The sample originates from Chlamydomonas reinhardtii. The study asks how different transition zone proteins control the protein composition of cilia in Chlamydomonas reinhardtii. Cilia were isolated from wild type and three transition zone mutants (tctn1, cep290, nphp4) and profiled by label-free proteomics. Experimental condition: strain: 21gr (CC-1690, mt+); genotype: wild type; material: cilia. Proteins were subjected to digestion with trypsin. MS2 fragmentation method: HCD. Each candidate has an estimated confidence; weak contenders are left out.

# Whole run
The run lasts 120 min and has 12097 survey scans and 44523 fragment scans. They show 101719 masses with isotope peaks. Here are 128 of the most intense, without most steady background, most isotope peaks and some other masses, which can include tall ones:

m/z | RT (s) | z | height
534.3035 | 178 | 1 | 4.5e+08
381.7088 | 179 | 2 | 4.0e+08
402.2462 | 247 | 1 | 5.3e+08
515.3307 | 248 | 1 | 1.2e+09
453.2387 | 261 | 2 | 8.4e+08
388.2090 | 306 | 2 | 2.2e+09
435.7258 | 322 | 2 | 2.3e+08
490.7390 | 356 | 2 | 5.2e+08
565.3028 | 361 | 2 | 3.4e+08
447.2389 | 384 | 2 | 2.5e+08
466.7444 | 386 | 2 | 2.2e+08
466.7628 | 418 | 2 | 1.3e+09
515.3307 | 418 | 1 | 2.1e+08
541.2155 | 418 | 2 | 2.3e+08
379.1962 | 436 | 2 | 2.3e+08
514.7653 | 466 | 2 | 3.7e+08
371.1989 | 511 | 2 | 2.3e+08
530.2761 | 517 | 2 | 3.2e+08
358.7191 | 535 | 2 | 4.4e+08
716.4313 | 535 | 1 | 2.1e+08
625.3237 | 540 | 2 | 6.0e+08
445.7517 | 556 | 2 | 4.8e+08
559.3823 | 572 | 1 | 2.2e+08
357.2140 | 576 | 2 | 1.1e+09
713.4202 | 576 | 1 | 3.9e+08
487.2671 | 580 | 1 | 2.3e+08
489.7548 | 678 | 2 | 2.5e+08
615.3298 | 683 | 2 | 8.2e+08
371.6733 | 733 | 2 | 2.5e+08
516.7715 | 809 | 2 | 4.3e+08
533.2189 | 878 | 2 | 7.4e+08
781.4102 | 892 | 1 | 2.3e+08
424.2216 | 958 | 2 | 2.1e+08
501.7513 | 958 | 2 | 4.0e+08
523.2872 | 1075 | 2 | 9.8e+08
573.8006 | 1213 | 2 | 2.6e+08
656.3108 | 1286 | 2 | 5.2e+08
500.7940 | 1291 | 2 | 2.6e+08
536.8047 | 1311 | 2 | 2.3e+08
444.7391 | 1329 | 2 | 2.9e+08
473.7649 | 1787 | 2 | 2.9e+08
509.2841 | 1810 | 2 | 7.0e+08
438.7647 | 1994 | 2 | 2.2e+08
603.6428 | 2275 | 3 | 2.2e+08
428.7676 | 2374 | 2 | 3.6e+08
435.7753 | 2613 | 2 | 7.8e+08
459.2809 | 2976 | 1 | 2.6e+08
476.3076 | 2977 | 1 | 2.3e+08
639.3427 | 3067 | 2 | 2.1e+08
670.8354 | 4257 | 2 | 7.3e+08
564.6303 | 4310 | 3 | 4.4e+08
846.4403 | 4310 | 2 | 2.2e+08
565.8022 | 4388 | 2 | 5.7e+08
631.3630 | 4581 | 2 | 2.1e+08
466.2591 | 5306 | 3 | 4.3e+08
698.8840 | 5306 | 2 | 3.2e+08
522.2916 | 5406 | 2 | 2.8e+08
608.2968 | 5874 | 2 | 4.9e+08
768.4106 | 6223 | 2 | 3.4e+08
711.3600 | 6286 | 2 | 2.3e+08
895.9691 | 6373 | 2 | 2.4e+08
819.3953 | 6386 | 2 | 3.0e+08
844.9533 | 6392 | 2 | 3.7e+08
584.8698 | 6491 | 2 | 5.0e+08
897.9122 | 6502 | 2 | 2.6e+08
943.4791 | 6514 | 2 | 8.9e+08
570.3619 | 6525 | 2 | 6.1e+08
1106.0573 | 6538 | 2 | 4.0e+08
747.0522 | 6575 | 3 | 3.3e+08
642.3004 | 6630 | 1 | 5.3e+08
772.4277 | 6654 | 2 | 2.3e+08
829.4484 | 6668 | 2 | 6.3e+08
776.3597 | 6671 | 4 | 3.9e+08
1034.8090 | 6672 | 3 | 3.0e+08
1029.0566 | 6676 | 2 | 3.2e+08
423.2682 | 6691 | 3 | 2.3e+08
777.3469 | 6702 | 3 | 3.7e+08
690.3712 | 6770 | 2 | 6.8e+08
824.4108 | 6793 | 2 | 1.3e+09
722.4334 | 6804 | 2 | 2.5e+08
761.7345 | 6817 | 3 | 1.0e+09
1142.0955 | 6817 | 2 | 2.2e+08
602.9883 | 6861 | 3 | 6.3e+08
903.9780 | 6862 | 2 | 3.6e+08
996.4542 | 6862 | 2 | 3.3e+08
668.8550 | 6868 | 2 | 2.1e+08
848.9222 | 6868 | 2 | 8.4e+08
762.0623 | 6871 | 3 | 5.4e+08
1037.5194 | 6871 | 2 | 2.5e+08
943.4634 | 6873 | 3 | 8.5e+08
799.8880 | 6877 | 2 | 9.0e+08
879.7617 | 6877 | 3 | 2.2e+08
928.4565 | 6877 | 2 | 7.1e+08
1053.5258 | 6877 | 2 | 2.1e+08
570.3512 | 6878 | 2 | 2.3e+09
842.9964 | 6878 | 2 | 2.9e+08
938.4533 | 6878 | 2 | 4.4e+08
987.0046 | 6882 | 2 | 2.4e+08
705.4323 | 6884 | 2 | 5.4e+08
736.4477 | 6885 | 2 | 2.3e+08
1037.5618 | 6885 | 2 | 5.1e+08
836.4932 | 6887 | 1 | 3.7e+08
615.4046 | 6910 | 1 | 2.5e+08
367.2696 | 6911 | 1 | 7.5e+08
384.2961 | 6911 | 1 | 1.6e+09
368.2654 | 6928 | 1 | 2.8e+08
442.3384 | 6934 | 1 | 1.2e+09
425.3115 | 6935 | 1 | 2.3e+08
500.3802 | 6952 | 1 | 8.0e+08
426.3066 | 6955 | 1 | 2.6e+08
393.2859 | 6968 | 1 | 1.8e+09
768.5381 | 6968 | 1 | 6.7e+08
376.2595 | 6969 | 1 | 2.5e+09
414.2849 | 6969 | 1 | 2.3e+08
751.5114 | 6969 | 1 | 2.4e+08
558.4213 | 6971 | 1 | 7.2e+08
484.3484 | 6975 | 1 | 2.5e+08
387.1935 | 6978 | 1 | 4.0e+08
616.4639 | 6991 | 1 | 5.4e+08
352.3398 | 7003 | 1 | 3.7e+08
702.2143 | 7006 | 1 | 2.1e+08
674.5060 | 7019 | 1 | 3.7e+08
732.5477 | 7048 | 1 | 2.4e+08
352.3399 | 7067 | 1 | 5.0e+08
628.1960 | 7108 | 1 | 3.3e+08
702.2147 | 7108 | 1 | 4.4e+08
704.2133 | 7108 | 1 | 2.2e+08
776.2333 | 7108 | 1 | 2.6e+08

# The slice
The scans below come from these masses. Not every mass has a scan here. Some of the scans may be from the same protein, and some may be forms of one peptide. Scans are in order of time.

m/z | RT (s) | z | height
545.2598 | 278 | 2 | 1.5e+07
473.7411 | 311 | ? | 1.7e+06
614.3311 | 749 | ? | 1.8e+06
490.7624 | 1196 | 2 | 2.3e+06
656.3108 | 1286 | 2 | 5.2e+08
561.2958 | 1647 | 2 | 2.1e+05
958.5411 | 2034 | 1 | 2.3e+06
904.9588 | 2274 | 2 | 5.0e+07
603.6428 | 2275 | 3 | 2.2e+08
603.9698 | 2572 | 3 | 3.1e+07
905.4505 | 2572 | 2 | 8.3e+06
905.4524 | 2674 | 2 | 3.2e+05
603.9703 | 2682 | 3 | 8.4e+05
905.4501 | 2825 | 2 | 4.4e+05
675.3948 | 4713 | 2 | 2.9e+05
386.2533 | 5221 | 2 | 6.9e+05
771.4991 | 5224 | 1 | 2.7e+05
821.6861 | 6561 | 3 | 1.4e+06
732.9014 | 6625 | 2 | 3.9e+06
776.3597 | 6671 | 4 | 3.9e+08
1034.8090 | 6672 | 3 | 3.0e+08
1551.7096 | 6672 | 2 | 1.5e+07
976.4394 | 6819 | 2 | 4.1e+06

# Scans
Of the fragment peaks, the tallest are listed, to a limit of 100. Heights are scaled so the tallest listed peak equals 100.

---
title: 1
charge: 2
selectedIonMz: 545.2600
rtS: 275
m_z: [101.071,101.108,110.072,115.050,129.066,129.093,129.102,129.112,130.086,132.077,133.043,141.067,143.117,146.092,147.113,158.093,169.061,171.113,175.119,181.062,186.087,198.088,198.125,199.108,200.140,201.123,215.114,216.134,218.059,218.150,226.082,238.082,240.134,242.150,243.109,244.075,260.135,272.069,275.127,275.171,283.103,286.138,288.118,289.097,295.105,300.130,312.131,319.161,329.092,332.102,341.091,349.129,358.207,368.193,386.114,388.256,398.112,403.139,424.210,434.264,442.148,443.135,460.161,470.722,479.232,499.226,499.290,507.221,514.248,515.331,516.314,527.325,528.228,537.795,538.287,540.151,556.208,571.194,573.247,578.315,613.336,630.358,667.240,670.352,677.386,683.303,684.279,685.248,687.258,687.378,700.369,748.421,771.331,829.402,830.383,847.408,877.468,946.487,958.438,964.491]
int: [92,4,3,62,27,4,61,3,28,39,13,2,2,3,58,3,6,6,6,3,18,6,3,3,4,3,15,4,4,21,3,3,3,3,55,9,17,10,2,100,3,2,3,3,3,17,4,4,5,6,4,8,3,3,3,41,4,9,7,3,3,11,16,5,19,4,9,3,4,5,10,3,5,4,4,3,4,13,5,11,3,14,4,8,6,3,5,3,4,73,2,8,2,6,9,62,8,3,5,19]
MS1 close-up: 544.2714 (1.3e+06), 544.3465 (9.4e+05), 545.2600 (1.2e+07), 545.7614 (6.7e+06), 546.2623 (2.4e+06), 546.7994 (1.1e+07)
Match: GGQC[+57.0215]GNQIGAK, 99%
Protein: Tubulin beta-1/beta-2 chain (TUBB1, P04690)
Marked peaks:
- Imm-Q, 101.07
- Imm-K, 101.11
- b2, 115.05
- internal GA, 129.07
- y1-H2O, 129.10
- y1-NH3, 130.09
- Imm-C(cam), 133.04
- internal IG-CO, 143.12
- y1, 147.11
- internal GQ-CO, 158.09
- internal IG, 171.11
- internal GQ, 186.09
- y2-H2O, 200.14
- y2-NH3, 201.12
- a3, 215.11
- internal C[+57.0215]G, 218.06
- y2, 218.15
- b3-NH3, 226.08
- internal QI, 242.15
- b3, 243.11
- y3, 275.17
- internal QC[+57.0215], 289.10
- internal GNQ, 300.13
- internal C[+57.0215]GN, 332.10
- b4-NH3, 386.11
- y4, 388.26
- b4, 403.14
- y8++, 424.21
- b5-H2O, 442.15
- b5-NH3, 443.14
- b5, 460.16
- y5-NH3, 499.29
- y5, 516.31
- y6-NH3, 613.34
- y6, 630.36
- y7-NH3, 670.35
- y7, 687.38
- y8-NH3, 830.38
- y8, 847.41
- y9-NH3, 958.44

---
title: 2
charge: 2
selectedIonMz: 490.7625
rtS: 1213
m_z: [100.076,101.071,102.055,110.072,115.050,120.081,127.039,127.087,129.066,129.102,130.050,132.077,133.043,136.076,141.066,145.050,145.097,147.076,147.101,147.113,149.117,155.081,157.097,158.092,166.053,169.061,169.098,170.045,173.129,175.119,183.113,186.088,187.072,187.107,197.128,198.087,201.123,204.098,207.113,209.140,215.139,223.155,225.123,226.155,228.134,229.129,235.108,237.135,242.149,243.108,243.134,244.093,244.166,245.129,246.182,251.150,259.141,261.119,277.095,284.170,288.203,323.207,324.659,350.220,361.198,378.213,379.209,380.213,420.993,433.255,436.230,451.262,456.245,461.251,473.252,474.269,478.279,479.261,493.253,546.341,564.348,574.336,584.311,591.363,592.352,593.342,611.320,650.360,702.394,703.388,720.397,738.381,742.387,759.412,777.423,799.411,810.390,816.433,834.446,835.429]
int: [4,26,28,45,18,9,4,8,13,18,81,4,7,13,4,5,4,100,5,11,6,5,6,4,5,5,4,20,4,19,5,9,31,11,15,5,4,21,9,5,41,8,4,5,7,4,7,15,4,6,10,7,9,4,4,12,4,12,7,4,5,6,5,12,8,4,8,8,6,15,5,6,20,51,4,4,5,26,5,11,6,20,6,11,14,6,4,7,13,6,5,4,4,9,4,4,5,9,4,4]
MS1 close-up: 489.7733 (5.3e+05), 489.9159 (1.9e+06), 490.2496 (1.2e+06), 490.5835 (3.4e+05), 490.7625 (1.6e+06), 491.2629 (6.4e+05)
Match: EIVHIQGGQ, 99%
Protein: Tubulin beta-1/beta-2 chain (TUBB1, P04690)
Marked peaks:
- Imm-Q, 101.07
- a1, 102.06
- Imm-H, 110.07
- internal GG, 115.05
- y1-H2O, 129.07
- y1-NH3, 130.05
- y1, 147.08
- y2-H2O, 186.09
- y2-NH3, 187.07
- y2, 204.10
- internal VH-CO, 209.14
- a2, 215.14
- internal HI-CO, 223.16
- b2-H2O, 225.12
- internal VH, 237.14
- internal IQ, 242.15
- y3-H2O, 243.11
- b2, 243.13
- y3-NH3, 244.09
- internal HI, 251.15
- y3, 261.12
- internal IVH, 350.22
- internal HIQ, 379.21
- b7-H2O++, 380.21
- internal HIQG, 436.23
- b4-H2O, 461.25
- internal VHIQ, 478.28
- b4, 479.26
- b5-H2O, 574.34
- b6-H2O, 702.39
- b6, 720.40
- b7-H2O, 759.41
- b7, 777.42
- b8-H2O, 816.43
- b8, 834.45

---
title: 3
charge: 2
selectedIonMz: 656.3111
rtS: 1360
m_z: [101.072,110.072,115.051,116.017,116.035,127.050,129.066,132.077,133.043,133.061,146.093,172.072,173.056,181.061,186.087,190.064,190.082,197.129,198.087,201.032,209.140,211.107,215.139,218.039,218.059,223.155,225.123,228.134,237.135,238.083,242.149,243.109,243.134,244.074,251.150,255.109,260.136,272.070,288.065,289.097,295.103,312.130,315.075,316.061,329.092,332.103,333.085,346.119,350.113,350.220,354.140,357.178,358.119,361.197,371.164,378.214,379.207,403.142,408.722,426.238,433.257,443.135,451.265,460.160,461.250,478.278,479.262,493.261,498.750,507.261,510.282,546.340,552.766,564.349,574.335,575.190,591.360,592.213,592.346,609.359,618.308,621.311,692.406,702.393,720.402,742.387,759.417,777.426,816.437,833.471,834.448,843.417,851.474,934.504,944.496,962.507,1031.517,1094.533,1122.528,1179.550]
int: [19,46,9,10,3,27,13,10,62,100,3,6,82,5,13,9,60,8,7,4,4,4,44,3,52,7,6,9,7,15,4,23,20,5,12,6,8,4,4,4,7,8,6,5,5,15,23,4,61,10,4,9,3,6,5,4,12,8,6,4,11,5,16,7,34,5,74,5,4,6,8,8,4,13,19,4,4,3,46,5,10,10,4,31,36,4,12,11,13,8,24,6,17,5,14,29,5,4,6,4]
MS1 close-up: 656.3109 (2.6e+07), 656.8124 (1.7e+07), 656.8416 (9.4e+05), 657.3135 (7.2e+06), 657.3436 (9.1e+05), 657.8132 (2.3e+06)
Compared with scan 2, the neutral mass is about 331.10 Da heavier. Recurring here: scan 2's b2, b4, b6, b7 and b8. Shifted by that mass: that scan's y3 to 592.21 (y6 here).
Match: EIVHIQGGQC[+57.0215]GN, 99%
Protein: Tubulin beta-1/beta-2 chain (TUBB1, P04690)
Marked peaks:
- Imm-Q, 101.07
- Imm-H, 110.07
- y1-H2O, 115.05
- y1-NH3, 116.04
- Imm-C(cam), 133.04
- y1, 133.06
- y2-H2O, 172.07
- y2-NH3, 173.06
- internal QG, 186.09
- internal C[+57.0215]G-CO, 190.06
- y2, 190.08
- internal VH-CO, 209.14
- a2, 215.14
- internal C[+57.0215]G, 218.06
- internal HI-CO, 223.16
- b2-H2O, 225.12
- internal VH, 237.14
- internal IQ, 242.15
- internal QGG, 243.11
- b2, 243.13
- internal HI, 251.15
- internal QC[+57.0215], 289.10
- y3-H2O, 332.10
- y3-NH3, 333.09
- internal GQC[+57.0215], 346.12
- y3, 350.11
- internal IVH, 350.22
- internal QGGQ, 371.16
- internal HIQ, 379.21
- internal GGQC[+57.0215], 403.14
- b8-H2O++, 408.72
- a4, 451.27
- y4-H2O, 460.16
- b4-H2O, 461.25
- internal VHIQ, 478.28
- b4, 479.26
- b10-H2O++, 552.77
- a5, 564.35
- b5-H2O, 574.34
- y6-NH3, 575.19
- y6, 592.21
- b5, 592.35
- a6, 692.41
- b6-H2O, 702.39
- b6, 720.40
- b7-H2O, 759.42
- b7, 777.43
- b8-H2O, 816.44
- b8, 834.45
- a9, 934.50
- b9-H2O, 944.50
- b9, 962.51
- b10, 1122.53
- b11, 1179.55

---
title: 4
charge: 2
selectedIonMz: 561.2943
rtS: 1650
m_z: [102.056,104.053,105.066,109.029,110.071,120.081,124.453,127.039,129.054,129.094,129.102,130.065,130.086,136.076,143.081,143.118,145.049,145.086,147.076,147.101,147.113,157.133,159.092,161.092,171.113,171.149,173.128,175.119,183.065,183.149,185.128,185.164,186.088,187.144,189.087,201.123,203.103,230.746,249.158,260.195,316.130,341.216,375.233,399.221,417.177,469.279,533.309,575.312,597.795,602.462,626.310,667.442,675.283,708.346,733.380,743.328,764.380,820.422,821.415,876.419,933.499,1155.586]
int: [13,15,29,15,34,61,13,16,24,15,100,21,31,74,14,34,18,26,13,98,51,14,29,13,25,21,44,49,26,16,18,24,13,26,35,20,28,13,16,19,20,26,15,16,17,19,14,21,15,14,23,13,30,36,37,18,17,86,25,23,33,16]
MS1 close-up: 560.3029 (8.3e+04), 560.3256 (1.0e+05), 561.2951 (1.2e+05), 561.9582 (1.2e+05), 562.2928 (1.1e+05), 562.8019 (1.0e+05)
Match: TSISGTAESLR, 99%
Protein: Uncharacterized protein (CHLRE_12g509800v5, A8IKJ2)
Marked peaks:
- Imm-E, 102.06
- a2, 161.09
- y1, 175.12
- b2, 189.09
- y3, 375.23
- y5, 575.31
- y7, 733.38
- y8, 820.42
- y9, 933.50

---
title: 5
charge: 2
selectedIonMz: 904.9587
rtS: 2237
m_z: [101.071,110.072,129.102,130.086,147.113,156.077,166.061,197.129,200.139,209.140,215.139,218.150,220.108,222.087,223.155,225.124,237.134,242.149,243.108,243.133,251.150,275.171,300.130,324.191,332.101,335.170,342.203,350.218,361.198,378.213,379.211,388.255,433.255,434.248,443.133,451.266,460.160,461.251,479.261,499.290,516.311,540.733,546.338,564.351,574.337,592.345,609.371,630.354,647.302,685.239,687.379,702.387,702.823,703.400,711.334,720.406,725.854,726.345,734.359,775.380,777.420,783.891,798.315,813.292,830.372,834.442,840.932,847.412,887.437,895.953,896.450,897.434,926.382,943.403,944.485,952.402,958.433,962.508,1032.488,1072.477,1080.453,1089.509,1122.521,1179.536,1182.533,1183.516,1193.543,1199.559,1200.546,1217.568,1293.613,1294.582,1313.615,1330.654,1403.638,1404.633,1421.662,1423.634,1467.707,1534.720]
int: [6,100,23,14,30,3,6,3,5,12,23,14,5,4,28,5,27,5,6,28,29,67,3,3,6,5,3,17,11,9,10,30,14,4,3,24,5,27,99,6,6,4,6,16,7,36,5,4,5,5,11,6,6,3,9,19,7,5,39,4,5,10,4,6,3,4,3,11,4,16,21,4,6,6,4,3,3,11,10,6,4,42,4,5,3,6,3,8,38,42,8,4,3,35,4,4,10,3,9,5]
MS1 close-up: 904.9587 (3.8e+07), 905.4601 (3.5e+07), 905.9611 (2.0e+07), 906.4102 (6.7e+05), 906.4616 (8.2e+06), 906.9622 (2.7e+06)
Against scan 3, the neutral mass is about 497.30 Da heavier. Shared peaks include scan 3's b2, b4, b5, b6, b7, b8, b9 and b10. Moved by the same mass: that scan's y1 to 630.35 (y6 here), y2 to 687.38 (y7 here), y3 to 847.41 (y8 here), y6 to 1089.51 (y11 here).
Match: EIVHIQGGQC[+57.0215]GNQIGAK, 99%
Protein: Tubulin beta-1/beta-2 chain (TUBB1, P04690)
Marked peaks:
- Imm-Q, 101.07
- Imm-H, 110.07
- y1-H2O, 129.10
- y1-NH3, 130.09
- y1, 147.11
- y2-H2O, 200.14
- internal VH-CO, 209.14
- a2, 215.14
- y2, 218.15
- internal HI-CO, 223.16
- b2-H2O, 225.12
- internal VH, 237.13
- internal IQ, 242.15
- internal NQ, 243.11
- b2, 243.13
- internal HI, 251.15
- y3, 275.17
- internal GNQ, 300.13
- b3-H2O, 324.19
- internal C[+57.0215]GN, 332.10
- b3, 342.20
- internal IVH, 350.22
- internal HIQ, 379.21
- y4, 388.26
- a4, 451.27
- internal QC[+57.0215]GN, 460.16
- b4-H2O, 461.25
- b4, 479.26
- y5-NH3, 499.29
- y5, 516.31
- a5, 564.35
- b5-H2O, 574.34
- b5, 592.35
- y6, 630.35
- b12++, 647.30
- y7, 687.38
- b6-H2O, 702.39
- b13-NH3++, 702.82
- b13++, 711.33
- b6, 720.41
- y14-NH3++, 725.85
- y14++, 734.36
- y15-NH3++, 775.38
- b7, 777.42
- y15++, 783.89
- y8-NH3, 830.37
- b8, 834.44
- y8, 847.41
- p-H2O++, 895.95
- p-NH3++, 896.45
- b9-H2O, 944.49
- y9-NH3, 958.43
- b9, 962.51
- y10, 1032.49
- y11-NH3, 1072.48
- y11, 1089.51
- b10, 1122.52
- y12-NH3, 1200.55
- y12, 1217.57
- b12, 1293.61
- y13-NH3, 1313.62
- y13, 1330.65
- b13-H2O, 1403.64
- b13-NH3, 1404.63
- b13, 1421.66
- y14, 1467.71

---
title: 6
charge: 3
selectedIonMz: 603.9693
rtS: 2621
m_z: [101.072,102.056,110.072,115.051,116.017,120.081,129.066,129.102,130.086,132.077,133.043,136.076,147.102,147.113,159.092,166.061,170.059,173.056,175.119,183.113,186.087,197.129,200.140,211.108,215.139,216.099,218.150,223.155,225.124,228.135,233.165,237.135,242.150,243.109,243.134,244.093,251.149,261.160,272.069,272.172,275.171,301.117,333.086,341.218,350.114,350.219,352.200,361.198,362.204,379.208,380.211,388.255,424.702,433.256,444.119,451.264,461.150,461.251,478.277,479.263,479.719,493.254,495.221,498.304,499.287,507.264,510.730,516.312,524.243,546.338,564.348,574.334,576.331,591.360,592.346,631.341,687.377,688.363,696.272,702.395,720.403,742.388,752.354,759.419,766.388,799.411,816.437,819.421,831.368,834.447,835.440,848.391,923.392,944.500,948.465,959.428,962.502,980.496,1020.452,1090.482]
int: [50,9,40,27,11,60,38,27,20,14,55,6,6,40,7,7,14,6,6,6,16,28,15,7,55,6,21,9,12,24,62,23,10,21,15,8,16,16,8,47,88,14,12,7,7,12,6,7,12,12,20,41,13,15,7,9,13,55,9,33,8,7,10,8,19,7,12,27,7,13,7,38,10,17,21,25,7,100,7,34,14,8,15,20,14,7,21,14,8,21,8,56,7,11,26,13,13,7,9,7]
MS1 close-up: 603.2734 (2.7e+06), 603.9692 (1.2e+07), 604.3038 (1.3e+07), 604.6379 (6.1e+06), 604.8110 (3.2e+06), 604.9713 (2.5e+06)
Relative to scan 5, the neutral mass is about 0.98 Da heavier. Recurring here: that scan's b6, b8, b9, y1, y2, y3, y4 and y5. Shifted by that mass: that scan's y6 to 631.34, y7 to 688.36, y8 to 848.39.
Match: EIVHIQGGQC[+57.0215]GN[+0.9840]QIGAK, 99%
Protein: Tubulin beta-1/beta-2 chain (TUBB1, P04690)
Marked peaks:
- Imm-Q, 101.07
- a1, 102.06
- Imm-H, 110.07
- internal GG, 115.05
- internal GA, 129.07
- y1-H2O, 129.10
- y1-NH3, 130.09
- Imm-C(cam), 133.04
- y1, 147.11
- internal GN[+0.9840], 173.06
- internal QG, 186.09
- y2-H2O, 200.14
- a2, 215.14
- internal N[+0.9840]Q-CO, 216.10
- y2, 218.15
- internal HI-CO, 223.16
- b2-H2O, 225.12
- internal VH, 237.14
- internal IQ, 242.15
- internal QGG, 243.11
- b2, 243.13
- internal N[+0.9840]Q, 244.09
- internal HI, 251.15
- y3, 275.17
- internal GN[+0.9840]Q, 301.12
- internal C[+57.0215]GN[+0.9840], 333.09
- internal IVH, 350.22
- internal HIQ, 379.21
- b7-H2O++, 380.21
- y4, 388.26
- y8++, 424.70
- a4, 451.26
- b4-H2O, 461.25
- internal VHIQ, 478.28
- b4, 479.26
- y5-NH3, 499.29
- y5, 516.31
- a5, 564.35
- b5-H2O, 574.33
- b5, 592.35
- y6, 631.34
- y7, 688.36
- b6-H2O, 702.40
- b6, 720.40
- b7-H2O, 759.42
- b8-H2O, 816.44
- y8-NH3, 831.37
- b8, 834.45
- y8, 848.39
- b9-H2O, 944.50
- y9-NH3, 959.43
- b9, 962.50

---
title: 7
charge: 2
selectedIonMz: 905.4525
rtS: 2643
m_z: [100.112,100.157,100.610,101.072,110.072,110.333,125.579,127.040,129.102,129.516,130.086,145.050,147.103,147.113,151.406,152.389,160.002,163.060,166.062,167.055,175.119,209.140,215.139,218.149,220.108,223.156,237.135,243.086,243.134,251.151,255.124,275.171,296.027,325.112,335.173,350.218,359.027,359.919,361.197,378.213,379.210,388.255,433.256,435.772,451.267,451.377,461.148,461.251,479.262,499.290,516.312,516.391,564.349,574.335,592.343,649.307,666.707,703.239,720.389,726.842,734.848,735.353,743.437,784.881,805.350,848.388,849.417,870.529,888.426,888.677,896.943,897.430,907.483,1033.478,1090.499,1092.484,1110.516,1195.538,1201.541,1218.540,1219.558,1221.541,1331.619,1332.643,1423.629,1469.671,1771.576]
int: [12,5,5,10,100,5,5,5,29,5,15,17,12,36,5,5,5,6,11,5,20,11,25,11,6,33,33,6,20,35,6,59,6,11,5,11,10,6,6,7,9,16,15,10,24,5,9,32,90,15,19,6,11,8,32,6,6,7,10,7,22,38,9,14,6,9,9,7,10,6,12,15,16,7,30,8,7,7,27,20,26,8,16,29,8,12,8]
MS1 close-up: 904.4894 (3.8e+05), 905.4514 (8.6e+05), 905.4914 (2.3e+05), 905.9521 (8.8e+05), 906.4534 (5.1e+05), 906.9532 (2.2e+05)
Same neutral mass as scan 6, at another charge and at about the same time. Shared peaks include scan 6's b4, b5, y1, y2, y3, y4, y5 and y8.
Match: EIVHIQGGQC[+57.0215]GN[+0.9840]QIGAK, 95%
Protein: Tubulin beta-1/beta-2 chain (TUBB1, P04690)
Marked peaks:
- Imm-Q, 101.07
- Imm-H, 110.07
- y1-H2O, 129.10
- y1-NH3, 130.09
- y1, 147.11
- internal VH-CO, 209.14
- a2, 215.14
- y2, 218.15
- internal HI-CO, 223.16
- internal VH, 237.14
- b2, 243.13
- internal HI, 251.15
- y3, 275.17
- internal IVH, 350.22
- internal HIQ, 379.21
- y4, 388.26
- a4, 451.27
- internal QC[+57.0215]GN[+0.9840], 461.15
- b4-H2O, 461.25
- b4, 479.26
- y5-NH3, 499.29
- y5, 516.31
- a5, 564.35
- b5-H2O, 574.34
- b5, 592.34
- y14++, 734.85
- y14++ isotope, 735.35
- y8, 848.39
- p-NH3++, 896.94
- y10, 1033.48
- y11, 1090.50
- y12-NH3, 1201.54
- y12, 1218.54
- y13, 1331.62

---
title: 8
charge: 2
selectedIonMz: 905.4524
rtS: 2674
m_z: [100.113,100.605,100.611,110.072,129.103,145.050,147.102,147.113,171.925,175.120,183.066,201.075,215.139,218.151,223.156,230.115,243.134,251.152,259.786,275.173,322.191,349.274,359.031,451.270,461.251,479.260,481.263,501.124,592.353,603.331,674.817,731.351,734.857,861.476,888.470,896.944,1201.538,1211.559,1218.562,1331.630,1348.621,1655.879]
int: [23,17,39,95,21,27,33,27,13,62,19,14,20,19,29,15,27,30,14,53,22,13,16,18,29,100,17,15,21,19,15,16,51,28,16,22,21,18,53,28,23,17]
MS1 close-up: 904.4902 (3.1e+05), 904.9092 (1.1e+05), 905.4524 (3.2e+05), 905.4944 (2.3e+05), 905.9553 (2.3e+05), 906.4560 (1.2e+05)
Match: EIVHIQGGQC[+57.0215]GN[+0.9840]QIGAK, 45%; EIVHIQGGQ[+0.9840]C[+57.0215]GNQIGAK, 20%; EIVHIQGGQC[+57.0215]GNQ[+0.9840]IGAK, 15%; EIVHIQ[+0.9840]GGQC[+57.0215]GNQIGAK, 5%
The fragments leave the site open.
Protein: Tubulin beta-1/beta-2 chain (TUBB1, P04690)
Marked peaks for the first candidate:
- Imm-H, 110.07
- y1-H2O, 129.10
- y1, 147.11
- a2, 215.14
- y2, 218.15
- internal HI-CO, 223.16
- b2, 243.13
- internal HI, 251.15
- y3, 275.17
- a4, 451.27
- b4-H2O, 461.25
- b4, 479.26
- b5, 592.35
- y14++, 734.86
- p-NH3++, 896.94
- y12-NH3, 1201.54
- y12, 1218.56
- y13, 1331.63

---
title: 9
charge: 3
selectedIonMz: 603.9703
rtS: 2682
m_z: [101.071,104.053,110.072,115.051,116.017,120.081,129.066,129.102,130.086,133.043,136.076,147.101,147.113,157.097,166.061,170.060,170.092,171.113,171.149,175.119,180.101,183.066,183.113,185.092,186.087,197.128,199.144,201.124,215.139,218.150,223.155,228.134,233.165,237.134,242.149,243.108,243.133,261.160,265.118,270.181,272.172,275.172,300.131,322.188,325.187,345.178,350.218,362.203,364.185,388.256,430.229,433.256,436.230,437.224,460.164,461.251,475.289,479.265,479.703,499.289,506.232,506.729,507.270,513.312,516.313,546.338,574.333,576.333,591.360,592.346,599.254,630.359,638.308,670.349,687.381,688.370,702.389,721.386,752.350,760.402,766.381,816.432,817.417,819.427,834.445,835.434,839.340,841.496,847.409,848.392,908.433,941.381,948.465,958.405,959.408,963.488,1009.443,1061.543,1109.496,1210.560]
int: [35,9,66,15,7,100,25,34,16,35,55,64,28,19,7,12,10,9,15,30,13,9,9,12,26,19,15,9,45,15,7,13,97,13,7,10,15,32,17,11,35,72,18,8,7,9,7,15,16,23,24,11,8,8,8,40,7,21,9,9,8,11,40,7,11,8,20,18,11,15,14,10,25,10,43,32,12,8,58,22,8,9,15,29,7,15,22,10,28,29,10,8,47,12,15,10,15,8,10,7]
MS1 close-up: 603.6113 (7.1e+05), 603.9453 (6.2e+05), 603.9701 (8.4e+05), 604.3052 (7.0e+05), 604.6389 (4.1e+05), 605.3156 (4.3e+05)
Same neutral mass as scan 7, at another charge. A modification may sit on another residue here, which would move the fragments between the two sites. The peaks in common include that scan's b2, b4, b5, y1, y2, y3, y4 and y5.
Match: EIVHIQ[+0.9840]GGQC[+57.0215]GNQIGAK, 70%; EIVHIQGGQ[+0.9840]C[+57.0215]GNQIGAK, 25%
The fragments leave the site open.
Protein: Tubulin beta-1/beta-2 chain (TUBB1, P04690)
Marked peaks for the first candidate:
- Imm-Q, 101.07
- Imm-H, 110.07
- y1-H2O, 129.10
- y1-NH3, 130.09
- Imm-C(cam), 133.04
- y1, 147.11
- y2-NH3, 201.12
- a2, 215.14
- y2, 218.15
- internal IGA, 242.15
- internal GGQ, 243.11
- b2, 243.13
- y3, 275.17
- internal GNQ, 300.13
- internal IVH, 350.22
- y4, 388.26
- internal QC[+57.0215]GN, 460.16
- b4-H2O, 461.25
- b4, 479.27
- y5-NH3, 499.29
- y5, 516.31
- b5-H2O, 574.33
- b5, 592.35
- y6, 630.36
- y7-NH3, 670.35
- y7, 687.38
- b6, 721.39
- b7-H2O, 760.40
- b8-H2O, 817.42
- b8, 835.43
- y8, 847.41
- b9, 963.49

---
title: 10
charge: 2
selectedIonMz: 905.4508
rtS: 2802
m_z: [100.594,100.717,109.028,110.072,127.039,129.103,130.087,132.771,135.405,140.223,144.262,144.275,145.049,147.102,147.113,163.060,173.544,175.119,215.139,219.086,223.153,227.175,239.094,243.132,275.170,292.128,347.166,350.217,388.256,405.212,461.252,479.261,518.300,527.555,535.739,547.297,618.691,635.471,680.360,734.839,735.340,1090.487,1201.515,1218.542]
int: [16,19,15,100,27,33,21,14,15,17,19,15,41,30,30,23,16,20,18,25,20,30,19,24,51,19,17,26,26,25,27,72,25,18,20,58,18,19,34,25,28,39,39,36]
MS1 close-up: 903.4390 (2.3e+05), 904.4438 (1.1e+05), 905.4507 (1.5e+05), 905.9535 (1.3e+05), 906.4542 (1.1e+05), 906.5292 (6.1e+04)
Match: EIVHIQGGQC[+57.0215]GN[+0.9840]QIGAK, 45%; EIVHIQGGQC[+57.0215]GNQ[+0.9840]IGAK, 25%; EIVHIQGGQ[+0.9840]C[+57.0215]GNQIGAK, 25%
The fragments leave the site open.
Protein: Tubulin beta-1/beta-2 chain (TUBB1, P04690)
Marked peaks for the first candidate:
- Imm-H, 110.07
- y1-H2O, 129.10
- y1-NH3, 130.09
- y1, 147.11
- a2, 215.14
- b2, 243.13
- y3, 275.17
- internal IVH, 350.22
- y4, 388.26
- b4-H2O, 461.25
- b4, 479.26
- y14++, 734.84
- y14++ isotope, 735.34
- y11, 1090.49
- y12-NH3, 1201.52
- y12, 1218.54

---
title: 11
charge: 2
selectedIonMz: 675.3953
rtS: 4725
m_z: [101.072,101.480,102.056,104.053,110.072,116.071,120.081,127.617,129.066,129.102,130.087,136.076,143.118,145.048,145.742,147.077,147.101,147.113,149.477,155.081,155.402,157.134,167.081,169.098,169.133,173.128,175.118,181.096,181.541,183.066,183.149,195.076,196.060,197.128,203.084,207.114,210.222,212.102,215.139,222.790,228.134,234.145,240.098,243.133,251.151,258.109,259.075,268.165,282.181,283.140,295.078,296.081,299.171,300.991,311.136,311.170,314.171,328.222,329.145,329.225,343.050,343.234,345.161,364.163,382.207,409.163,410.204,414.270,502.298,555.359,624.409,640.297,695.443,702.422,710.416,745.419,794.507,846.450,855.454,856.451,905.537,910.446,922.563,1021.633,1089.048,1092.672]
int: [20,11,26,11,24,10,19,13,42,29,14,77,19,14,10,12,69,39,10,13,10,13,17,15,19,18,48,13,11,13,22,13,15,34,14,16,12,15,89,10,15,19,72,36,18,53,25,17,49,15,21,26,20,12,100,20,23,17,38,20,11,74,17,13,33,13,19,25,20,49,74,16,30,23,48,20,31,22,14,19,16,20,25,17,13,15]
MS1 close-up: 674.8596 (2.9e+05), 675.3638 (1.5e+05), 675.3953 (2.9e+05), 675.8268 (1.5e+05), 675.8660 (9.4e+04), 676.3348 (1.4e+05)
Match: EQAVQVAPLAPVK, 99%
Protein: Bardet-Biedl syndrome 9 (CHLRE_04g219700v5, A0A2K3DU50)
Marked peaks:
- Imm-Q, 101.07
- a1, 102.06
- y1-H2O, 129.10
- y1-NH3, 130.09
- y1, 147.11
- b2-H2O, 240.10
- b2, 258.11
- internal VAP, 268.17
- internal APL, 282.18
- internal QAV, 299.17
- b3-H2O, 311.14
- b3, 329.15
- y3, 343.23
- b4-H2O, 410.20
- y4, 414.27
- y6, 624.41
- y7, 695.44
- y8, 794.51
- y9-NH3, 905.54
- y9, 922.56
- y10, 1021.63
- y11, 1092.67

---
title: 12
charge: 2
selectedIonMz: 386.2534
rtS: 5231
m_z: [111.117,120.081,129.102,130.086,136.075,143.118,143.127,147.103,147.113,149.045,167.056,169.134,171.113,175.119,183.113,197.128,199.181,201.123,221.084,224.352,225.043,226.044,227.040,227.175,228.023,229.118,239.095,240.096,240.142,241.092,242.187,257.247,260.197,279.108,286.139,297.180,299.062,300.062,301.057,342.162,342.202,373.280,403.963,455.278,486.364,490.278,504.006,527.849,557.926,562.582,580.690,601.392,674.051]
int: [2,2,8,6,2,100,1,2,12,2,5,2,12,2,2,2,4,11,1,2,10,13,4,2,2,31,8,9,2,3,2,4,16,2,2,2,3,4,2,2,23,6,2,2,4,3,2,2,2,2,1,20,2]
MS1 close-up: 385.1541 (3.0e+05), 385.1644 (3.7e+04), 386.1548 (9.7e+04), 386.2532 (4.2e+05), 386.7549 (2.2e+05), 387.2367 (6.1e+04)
Match: GIDLLIK, 98%
Protein: Uncharacterized protein (CHLRE_12g509800v5, A8IKJ2)
Marked peaks:
- y1-H2O, 129.10
- y1-NH3, 130.09
- a2, 143.12
- y1, 147.11
- b2, 171.11
- internal LL-CO, 199.18
- internal ID-CO, 201.12
- internal LL, 227.18
- internal ID, 229.12
- y2-H2O, 242.19
- y2, 260.20
- b3, 286.14
- internal IDL, 342.20
- y3, 373.28
- y4, 486.36
- y5, 601.39

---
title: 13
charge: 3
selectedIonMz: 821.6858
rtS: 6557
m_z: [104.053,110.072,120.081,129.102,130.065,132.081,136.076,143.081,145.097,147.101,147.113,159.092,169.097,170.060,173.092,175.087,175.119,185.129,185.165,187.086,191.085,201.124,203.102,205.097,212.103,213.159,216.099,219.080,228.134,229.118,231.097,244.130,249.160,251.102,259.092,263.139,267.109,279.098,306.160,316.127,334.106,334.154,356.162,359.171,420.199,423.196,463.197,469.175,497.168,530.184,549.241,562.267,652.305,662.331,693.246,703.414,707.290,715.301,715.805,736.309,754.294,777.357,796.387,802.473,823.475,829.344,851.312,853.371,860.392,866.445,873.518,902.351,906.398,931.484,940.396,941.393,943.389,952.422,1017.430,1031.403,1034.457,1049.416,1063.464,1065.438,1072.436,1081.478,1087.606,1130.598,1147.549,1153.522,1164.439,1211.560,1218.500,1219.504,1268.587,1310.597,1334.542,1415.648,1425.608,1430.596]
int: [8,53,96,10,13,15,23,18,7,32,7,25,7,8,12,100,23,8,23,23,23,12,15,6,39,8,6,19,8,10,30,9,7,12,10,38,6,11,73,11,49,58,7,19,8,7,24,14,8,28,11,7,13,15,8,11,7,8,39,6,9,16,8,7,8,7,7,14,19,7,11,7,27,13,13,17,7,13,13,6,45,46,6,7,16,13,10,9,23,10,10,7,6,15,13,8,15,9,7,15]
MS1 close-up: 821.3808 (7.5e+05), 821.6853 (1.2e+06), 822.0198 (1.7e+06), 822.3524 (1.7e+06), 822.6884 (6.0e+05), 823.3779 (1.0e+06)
Match: FWEVVSDEHGIDPTGTYHGDSD, 90%
Protein: Tubulin beta-1/beta-2 chain (TUBB1, P04690)
Marked peaks:
- Imm-H, 110.07
- Imm-F, 120.08
- Imm-Y, 136.08
- Imm-W, 159.09
- a2, 306.16
- b2, 334.15
- internal HGID, 423.20
- b3, 463.20
- y5, 530.18
- b4, 562.27
- y6, 693.25
- y14++, 736.31
- y8, 851.31
- y10-H2O, 1031.40
- y10, 1049.42
- y20++, 1065.44
- y11, 1164.44
- y13, 1334.54

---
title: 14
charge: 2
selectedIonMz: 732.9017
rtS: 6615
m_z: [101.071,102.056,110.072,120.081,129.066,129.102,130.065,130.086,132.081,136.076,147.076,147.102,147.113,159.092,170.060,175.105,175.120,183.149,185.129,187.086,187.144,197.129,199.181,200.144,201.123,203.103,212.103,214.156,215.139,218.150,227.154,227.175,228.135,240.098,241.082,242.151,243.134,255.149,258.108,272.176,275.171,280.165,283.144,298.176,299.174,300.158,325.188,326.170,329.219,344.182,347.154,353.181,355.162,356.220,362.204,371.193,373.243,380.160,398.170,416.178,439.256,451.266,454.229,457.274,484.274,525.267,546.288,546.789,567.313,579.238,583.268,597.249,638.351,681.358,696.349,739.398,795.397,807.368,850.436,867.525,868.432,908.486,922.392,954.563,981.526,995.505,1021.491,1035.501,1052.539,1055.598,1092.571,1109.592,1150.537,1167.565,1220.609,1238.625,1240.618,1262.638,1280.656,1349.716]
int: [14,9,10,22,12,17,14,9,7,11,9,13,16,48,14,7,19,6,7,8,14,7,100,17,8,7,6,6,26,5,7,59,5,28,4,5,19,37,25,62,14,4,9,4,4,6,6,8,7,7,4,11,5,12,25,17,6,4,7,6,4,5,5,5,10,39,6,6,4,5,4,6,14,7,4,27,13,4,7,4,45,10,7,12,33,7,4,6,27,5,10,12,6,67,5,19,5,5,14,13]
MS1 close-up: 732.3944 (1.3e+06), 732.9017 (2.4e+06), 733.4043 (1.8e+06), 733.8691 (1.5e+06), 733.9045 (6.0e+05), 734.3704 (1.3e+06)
Match: LLEQIETIYSGAK, 99%
Protein: Uncharacterized protein (CHLRE_12g509800v5, A8IKJ2)
Marked peaks:
- Imm-Q, 101.07
- Imm-E, 102.06
- y1-H2O, 129.10
- y1-NH3, 130.09
- Imm-Y, 136.08
- y1, 147.11
- a2, 199.18
- y2-NH3, 201.12
- y2, 218.15
- b2, 227.18
- y3, 275.17
- internal IET-H2O, 326.17
- internal IET, 344.18
- internal LEQ-H2O, 353.18
- b3, 356.22
- y4, 362.20
- internal LEQ, 371.19
- b4, 484.27
- y5, 525.27
- y10-H2O++, 546.29
- y10-H2O++ isotope, 546.79
- y6, 638.35
- y7, 739.40
- y8-H2O, 850.44
- y9, 981.53
- y10, 1109.59
- y11-H2O, 1220.61
- y11, 1238.63

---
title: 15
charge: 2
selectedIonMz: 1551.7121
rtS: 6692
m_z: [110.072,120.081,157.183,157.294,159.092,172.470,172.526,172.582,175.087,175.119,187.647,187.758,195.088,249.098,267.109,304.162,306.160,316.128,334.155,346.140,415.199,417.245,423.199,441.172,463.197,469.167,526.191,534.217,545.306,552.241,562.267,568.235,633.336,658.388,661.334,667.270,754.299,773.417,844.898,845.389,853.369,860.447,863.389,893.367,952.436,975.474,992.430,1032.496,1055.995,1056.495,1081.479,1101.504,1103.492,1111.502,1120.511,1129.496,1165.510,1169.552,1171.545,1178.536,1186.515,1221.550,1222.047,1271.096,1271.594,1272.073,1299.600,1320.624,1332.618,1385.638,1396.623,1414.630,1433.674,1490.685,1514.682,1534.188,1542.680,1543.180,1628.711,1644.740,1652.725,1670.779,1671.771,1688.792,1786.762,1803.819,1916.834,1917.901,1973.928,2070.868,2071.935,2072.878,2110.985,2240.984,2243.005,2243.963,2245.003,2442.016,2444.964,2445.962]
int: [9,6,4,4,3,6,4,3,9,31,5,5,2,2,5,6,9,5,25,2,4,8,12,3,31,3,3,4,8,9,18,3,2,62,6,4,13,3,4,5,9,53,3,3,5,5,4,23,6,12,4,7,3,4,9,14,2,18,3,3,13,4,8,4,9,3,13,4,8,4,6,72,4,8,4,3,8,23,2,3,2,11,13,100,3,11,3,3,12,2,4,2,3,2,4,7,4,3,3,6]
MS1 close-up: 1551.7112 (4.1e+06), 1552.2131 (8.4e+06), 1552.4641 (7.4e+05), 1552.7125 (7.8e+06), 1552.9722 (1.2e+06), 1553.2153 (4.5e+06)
Against scan 13, this peptide measures about 639.37 Da heavier. The peaks in common include that scan's b2, b3 and b4. Shifted by that mass: that scan's y5 to 1169.55 (y10 here), y6 to 1332.62 (y11 here), y8 to 1490.69 (y13 here), y10 to 1688.79 (y15 here), y11 to 1803.82 (y16 here).
Match: FWEVVSDEHGIDPTGTYHGDSDLQLER, 99%
Protein: Tubulin beta-1/beta-2 chain (TUBB1, P04690)
Marked peaks:
- Imm-H, 110.07
- Imm-F, 120.08
- Imm-W, 159.09
- y1, 175.12
- internal HG, 195.09
- internal EH-H2O, 249.10
- internal EH, 267.11
- y2, 304.16
- a2, 306.16
- internal WE, 316.13
- b2, 334.16
- internal WEV, 415.20
- y3, 417.25
- internal HGID, 423.20
- b3, 463.20
- internal SDEH, 469.17
- y4, 545.31
- b4, 562.27
- a5, 633.34
- y5, 658.39
- b5, 661.33
- y6, 773.42
- y15++, 844.90
- b7-H2O, 845.39
- y7, 860.45
- b7, 863.39
- y8, 975.47
- b8, 992.43
- y9, 1032.50
- y19++, 1056.00
- y19++ isotope, 1056.50
- a9, 1101.50
- y20++, 1120.51
- b9, 1129.50
- b21++, 1165.51
- y10, 1169.55
- b10, 1186.52
- y22++, 1221.55
- y22++ isotope, 1222.05
- b11, 1299.60
- y24++, 1320.62
- y11, 1332.62
- b12-H2O, 1396.62
- b12, 1414.63
- y12, 1433.67
- y13, 1490.69
- y15-H2O, 1670.78
- y15-NH3, 1671.77
- y15, 1688.79
- y16, 1803.82
- y18, 1973.93
- y19, 2110.99

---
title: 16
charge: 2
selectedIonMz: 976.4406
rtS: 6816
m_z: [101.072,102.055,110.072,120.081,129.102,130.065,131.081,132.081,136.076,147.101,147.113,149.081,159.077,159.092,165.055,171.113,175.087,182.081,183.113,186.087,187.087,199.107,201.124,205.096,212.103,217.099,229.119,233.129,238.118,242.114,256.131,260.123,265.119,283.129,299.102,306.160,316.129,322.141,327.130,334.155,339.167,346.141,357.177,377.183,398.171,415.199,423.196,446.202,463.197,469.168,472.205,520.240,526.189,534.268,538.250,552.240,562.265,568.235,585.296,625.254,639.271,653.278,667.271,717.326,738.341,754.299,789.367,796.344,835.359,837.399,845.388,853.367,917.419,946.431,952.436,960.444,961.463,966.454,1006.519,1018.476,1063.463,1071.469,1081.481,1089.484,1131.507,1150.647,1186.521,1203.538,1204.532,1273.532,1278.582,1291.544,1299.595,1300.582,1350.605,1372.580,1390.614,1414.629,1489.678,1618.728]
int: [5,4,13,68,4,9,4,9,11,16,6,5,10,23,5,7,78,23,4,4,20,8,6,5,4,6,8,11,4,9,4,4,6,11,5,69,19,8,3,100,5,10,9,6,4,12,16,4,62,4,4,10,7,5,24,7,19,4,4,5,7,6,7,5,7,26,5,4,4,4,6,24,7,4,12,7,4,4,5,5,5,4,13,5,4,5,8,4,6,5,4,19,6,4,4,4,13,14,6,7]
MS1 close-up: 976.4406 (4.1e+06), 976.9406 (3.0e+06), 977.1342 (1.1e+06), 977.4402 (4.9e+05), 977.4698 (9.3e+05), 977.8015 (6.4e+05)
Against scan 13, this peptide measures about 511.17 Da lighter. Shared peaks include scan 13's b2, b3 and b4. Moved by the same mass: that scan's y6 to 182.08 (y1 here), y10 to 538.25 (y5 here), y11 to 653.28 (y6 here).
Match: FWEVVSDEHGIDPTGTY, 99%
Protein: Tubulin beta-1/beta-2 chain (TUBB1, P04690)
Marked peaks:
- Imm-E, 102.06
- Imm-H, 110.07
- Imm-F, 120.08
- internal TG-CO, 131.08
- Imm-Y, 136.08
- internal TG, 159.08
- Imm-W, 159.09
- internal GI, 171.11
- y1, 182.08
- internal PT, 199.11
- internal EV-CO, 201.12
- internal EV, 229.12
- internal PTG-H2O, 238.12
- internal TGT-H2O, 242.11
- internal PTG, 256.13
- internal TGT, 260.12
- y2-H2O, 265.12
- y2, 283.13
- a2, 306.16
- internal WE, 316.13
- y3-H2O, 322.14
- b2, 334.16
- internal PTGT, 357.18
- internal WEV, 415.20
- internal HGID, 423.20
- b3, 463.20
- internal SDEH, 469.17
- y5-H2O, 520.24
- a4, 534.27
- y5, 538.25
- b4, 562.27
- y6, 653.28
- b7-H2O, 845.39
- y9, 960.44
- y10-H2O, 1071.47
- y10, 1089.48
- b10, 1186.52
- y12-H2O, 1273.53
- y12, 1291.54
- b11, 1299.60
- y13, 1390.61
- b12, 1414.63
- y14, 1489.68
- y15, 1618.73

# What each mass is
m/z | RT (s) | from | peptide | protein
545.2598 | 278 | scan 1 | GGQC[+57.0215]GNQIGAK | TUBB1
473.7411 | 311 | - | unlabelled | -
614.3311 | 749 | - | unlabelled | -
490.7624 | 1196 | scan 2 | EIVHIQGGQ | TUBB1
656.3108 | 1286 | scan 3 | EIVHIQGGQC[+57.0215]GN | TUBB1
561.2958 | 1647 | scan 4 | TSISGTAESLR | Uncharacterized protein (A8IKJ2)
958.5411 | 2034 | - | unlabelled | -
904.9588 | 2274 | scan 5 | EIVHIQGGQC[+57.0215]GNQIGAK | TUBB1
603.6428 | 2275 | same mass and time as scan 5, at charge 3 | EIVHIQGGQC[+57.0215]GNQIGAK | TUBB1
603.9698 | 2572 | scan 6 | EIVHIQGGQC[+57.0215]GN[+0.9840]QIGAK | TUBB1
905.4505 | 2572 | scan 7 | EIVHIQGGQC[+57.0215]GN[+0.9840]QIGAK | TUBB1
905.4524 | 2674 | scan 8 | EIVHIQGGQC[+57.0215]GN[+0.9840]QIGAK (site uncertain) | TUBB1
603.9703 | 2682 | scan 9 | EIVHIQ[+0.9840]GGQC[+57.0215]GNQIGAK (site uncertain) | TUBB1
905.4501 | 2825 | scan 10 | EIVHIQGGQC[+57.0215]GN[+0.9840]QIGAK (site uncertain) | TUBB1
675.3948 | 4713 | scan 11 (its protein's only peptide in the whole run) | EQAVQVAPLAPVK | Bardet-Biedl syndrome 9 (A0A2K3DU50) (rests on one peptide)
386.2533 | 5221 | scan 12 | GIDLLIK | Uncharacterized protein (A8IKJ2)
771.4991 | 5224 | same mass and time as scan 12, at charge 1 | GIDLLIK | Uncharacterized protein (A8IKJ2)
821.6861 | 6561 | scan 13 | FWEVVSDEHGIDPTGTYHGDSD | TUBB1
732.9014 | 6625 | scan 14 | LLEQIETIYSGAK | Uncharacterized protein (A8IKJ2)
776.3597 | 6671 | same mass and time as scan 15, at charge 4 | FWEVVSDEHGIDPTGTYHGDSDLQLER | TUBB1
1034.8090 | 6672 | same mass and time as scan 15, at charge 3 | FWEVVSDEHGIDPTGTYHGDSDLQLER | TUBB1
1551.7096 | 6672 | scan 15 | FWEVVSDEHGIDPTGTYHGDSDLQLER | TUBB1
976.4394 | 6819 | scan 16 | FWEVVSDEHGIDPTGTY | TUBB1

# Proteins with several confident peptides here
- Scans 1, 2, 3, 5, 6, 7, 8, 9, 10, 13, 15 and 16: 7 peptides of Tubulin beta-1/beta-2 chain (TUBB1, P04690). These scans cover residues 3-46 of its 443 residues.
- Scans 4, 12 and 14: 3 peptides of Uncharacterized protein (CHLRE_12g509800v5, A8IKJ2). These scans cover residues 24-34, 98-110 and 116-122 of its 145 residues.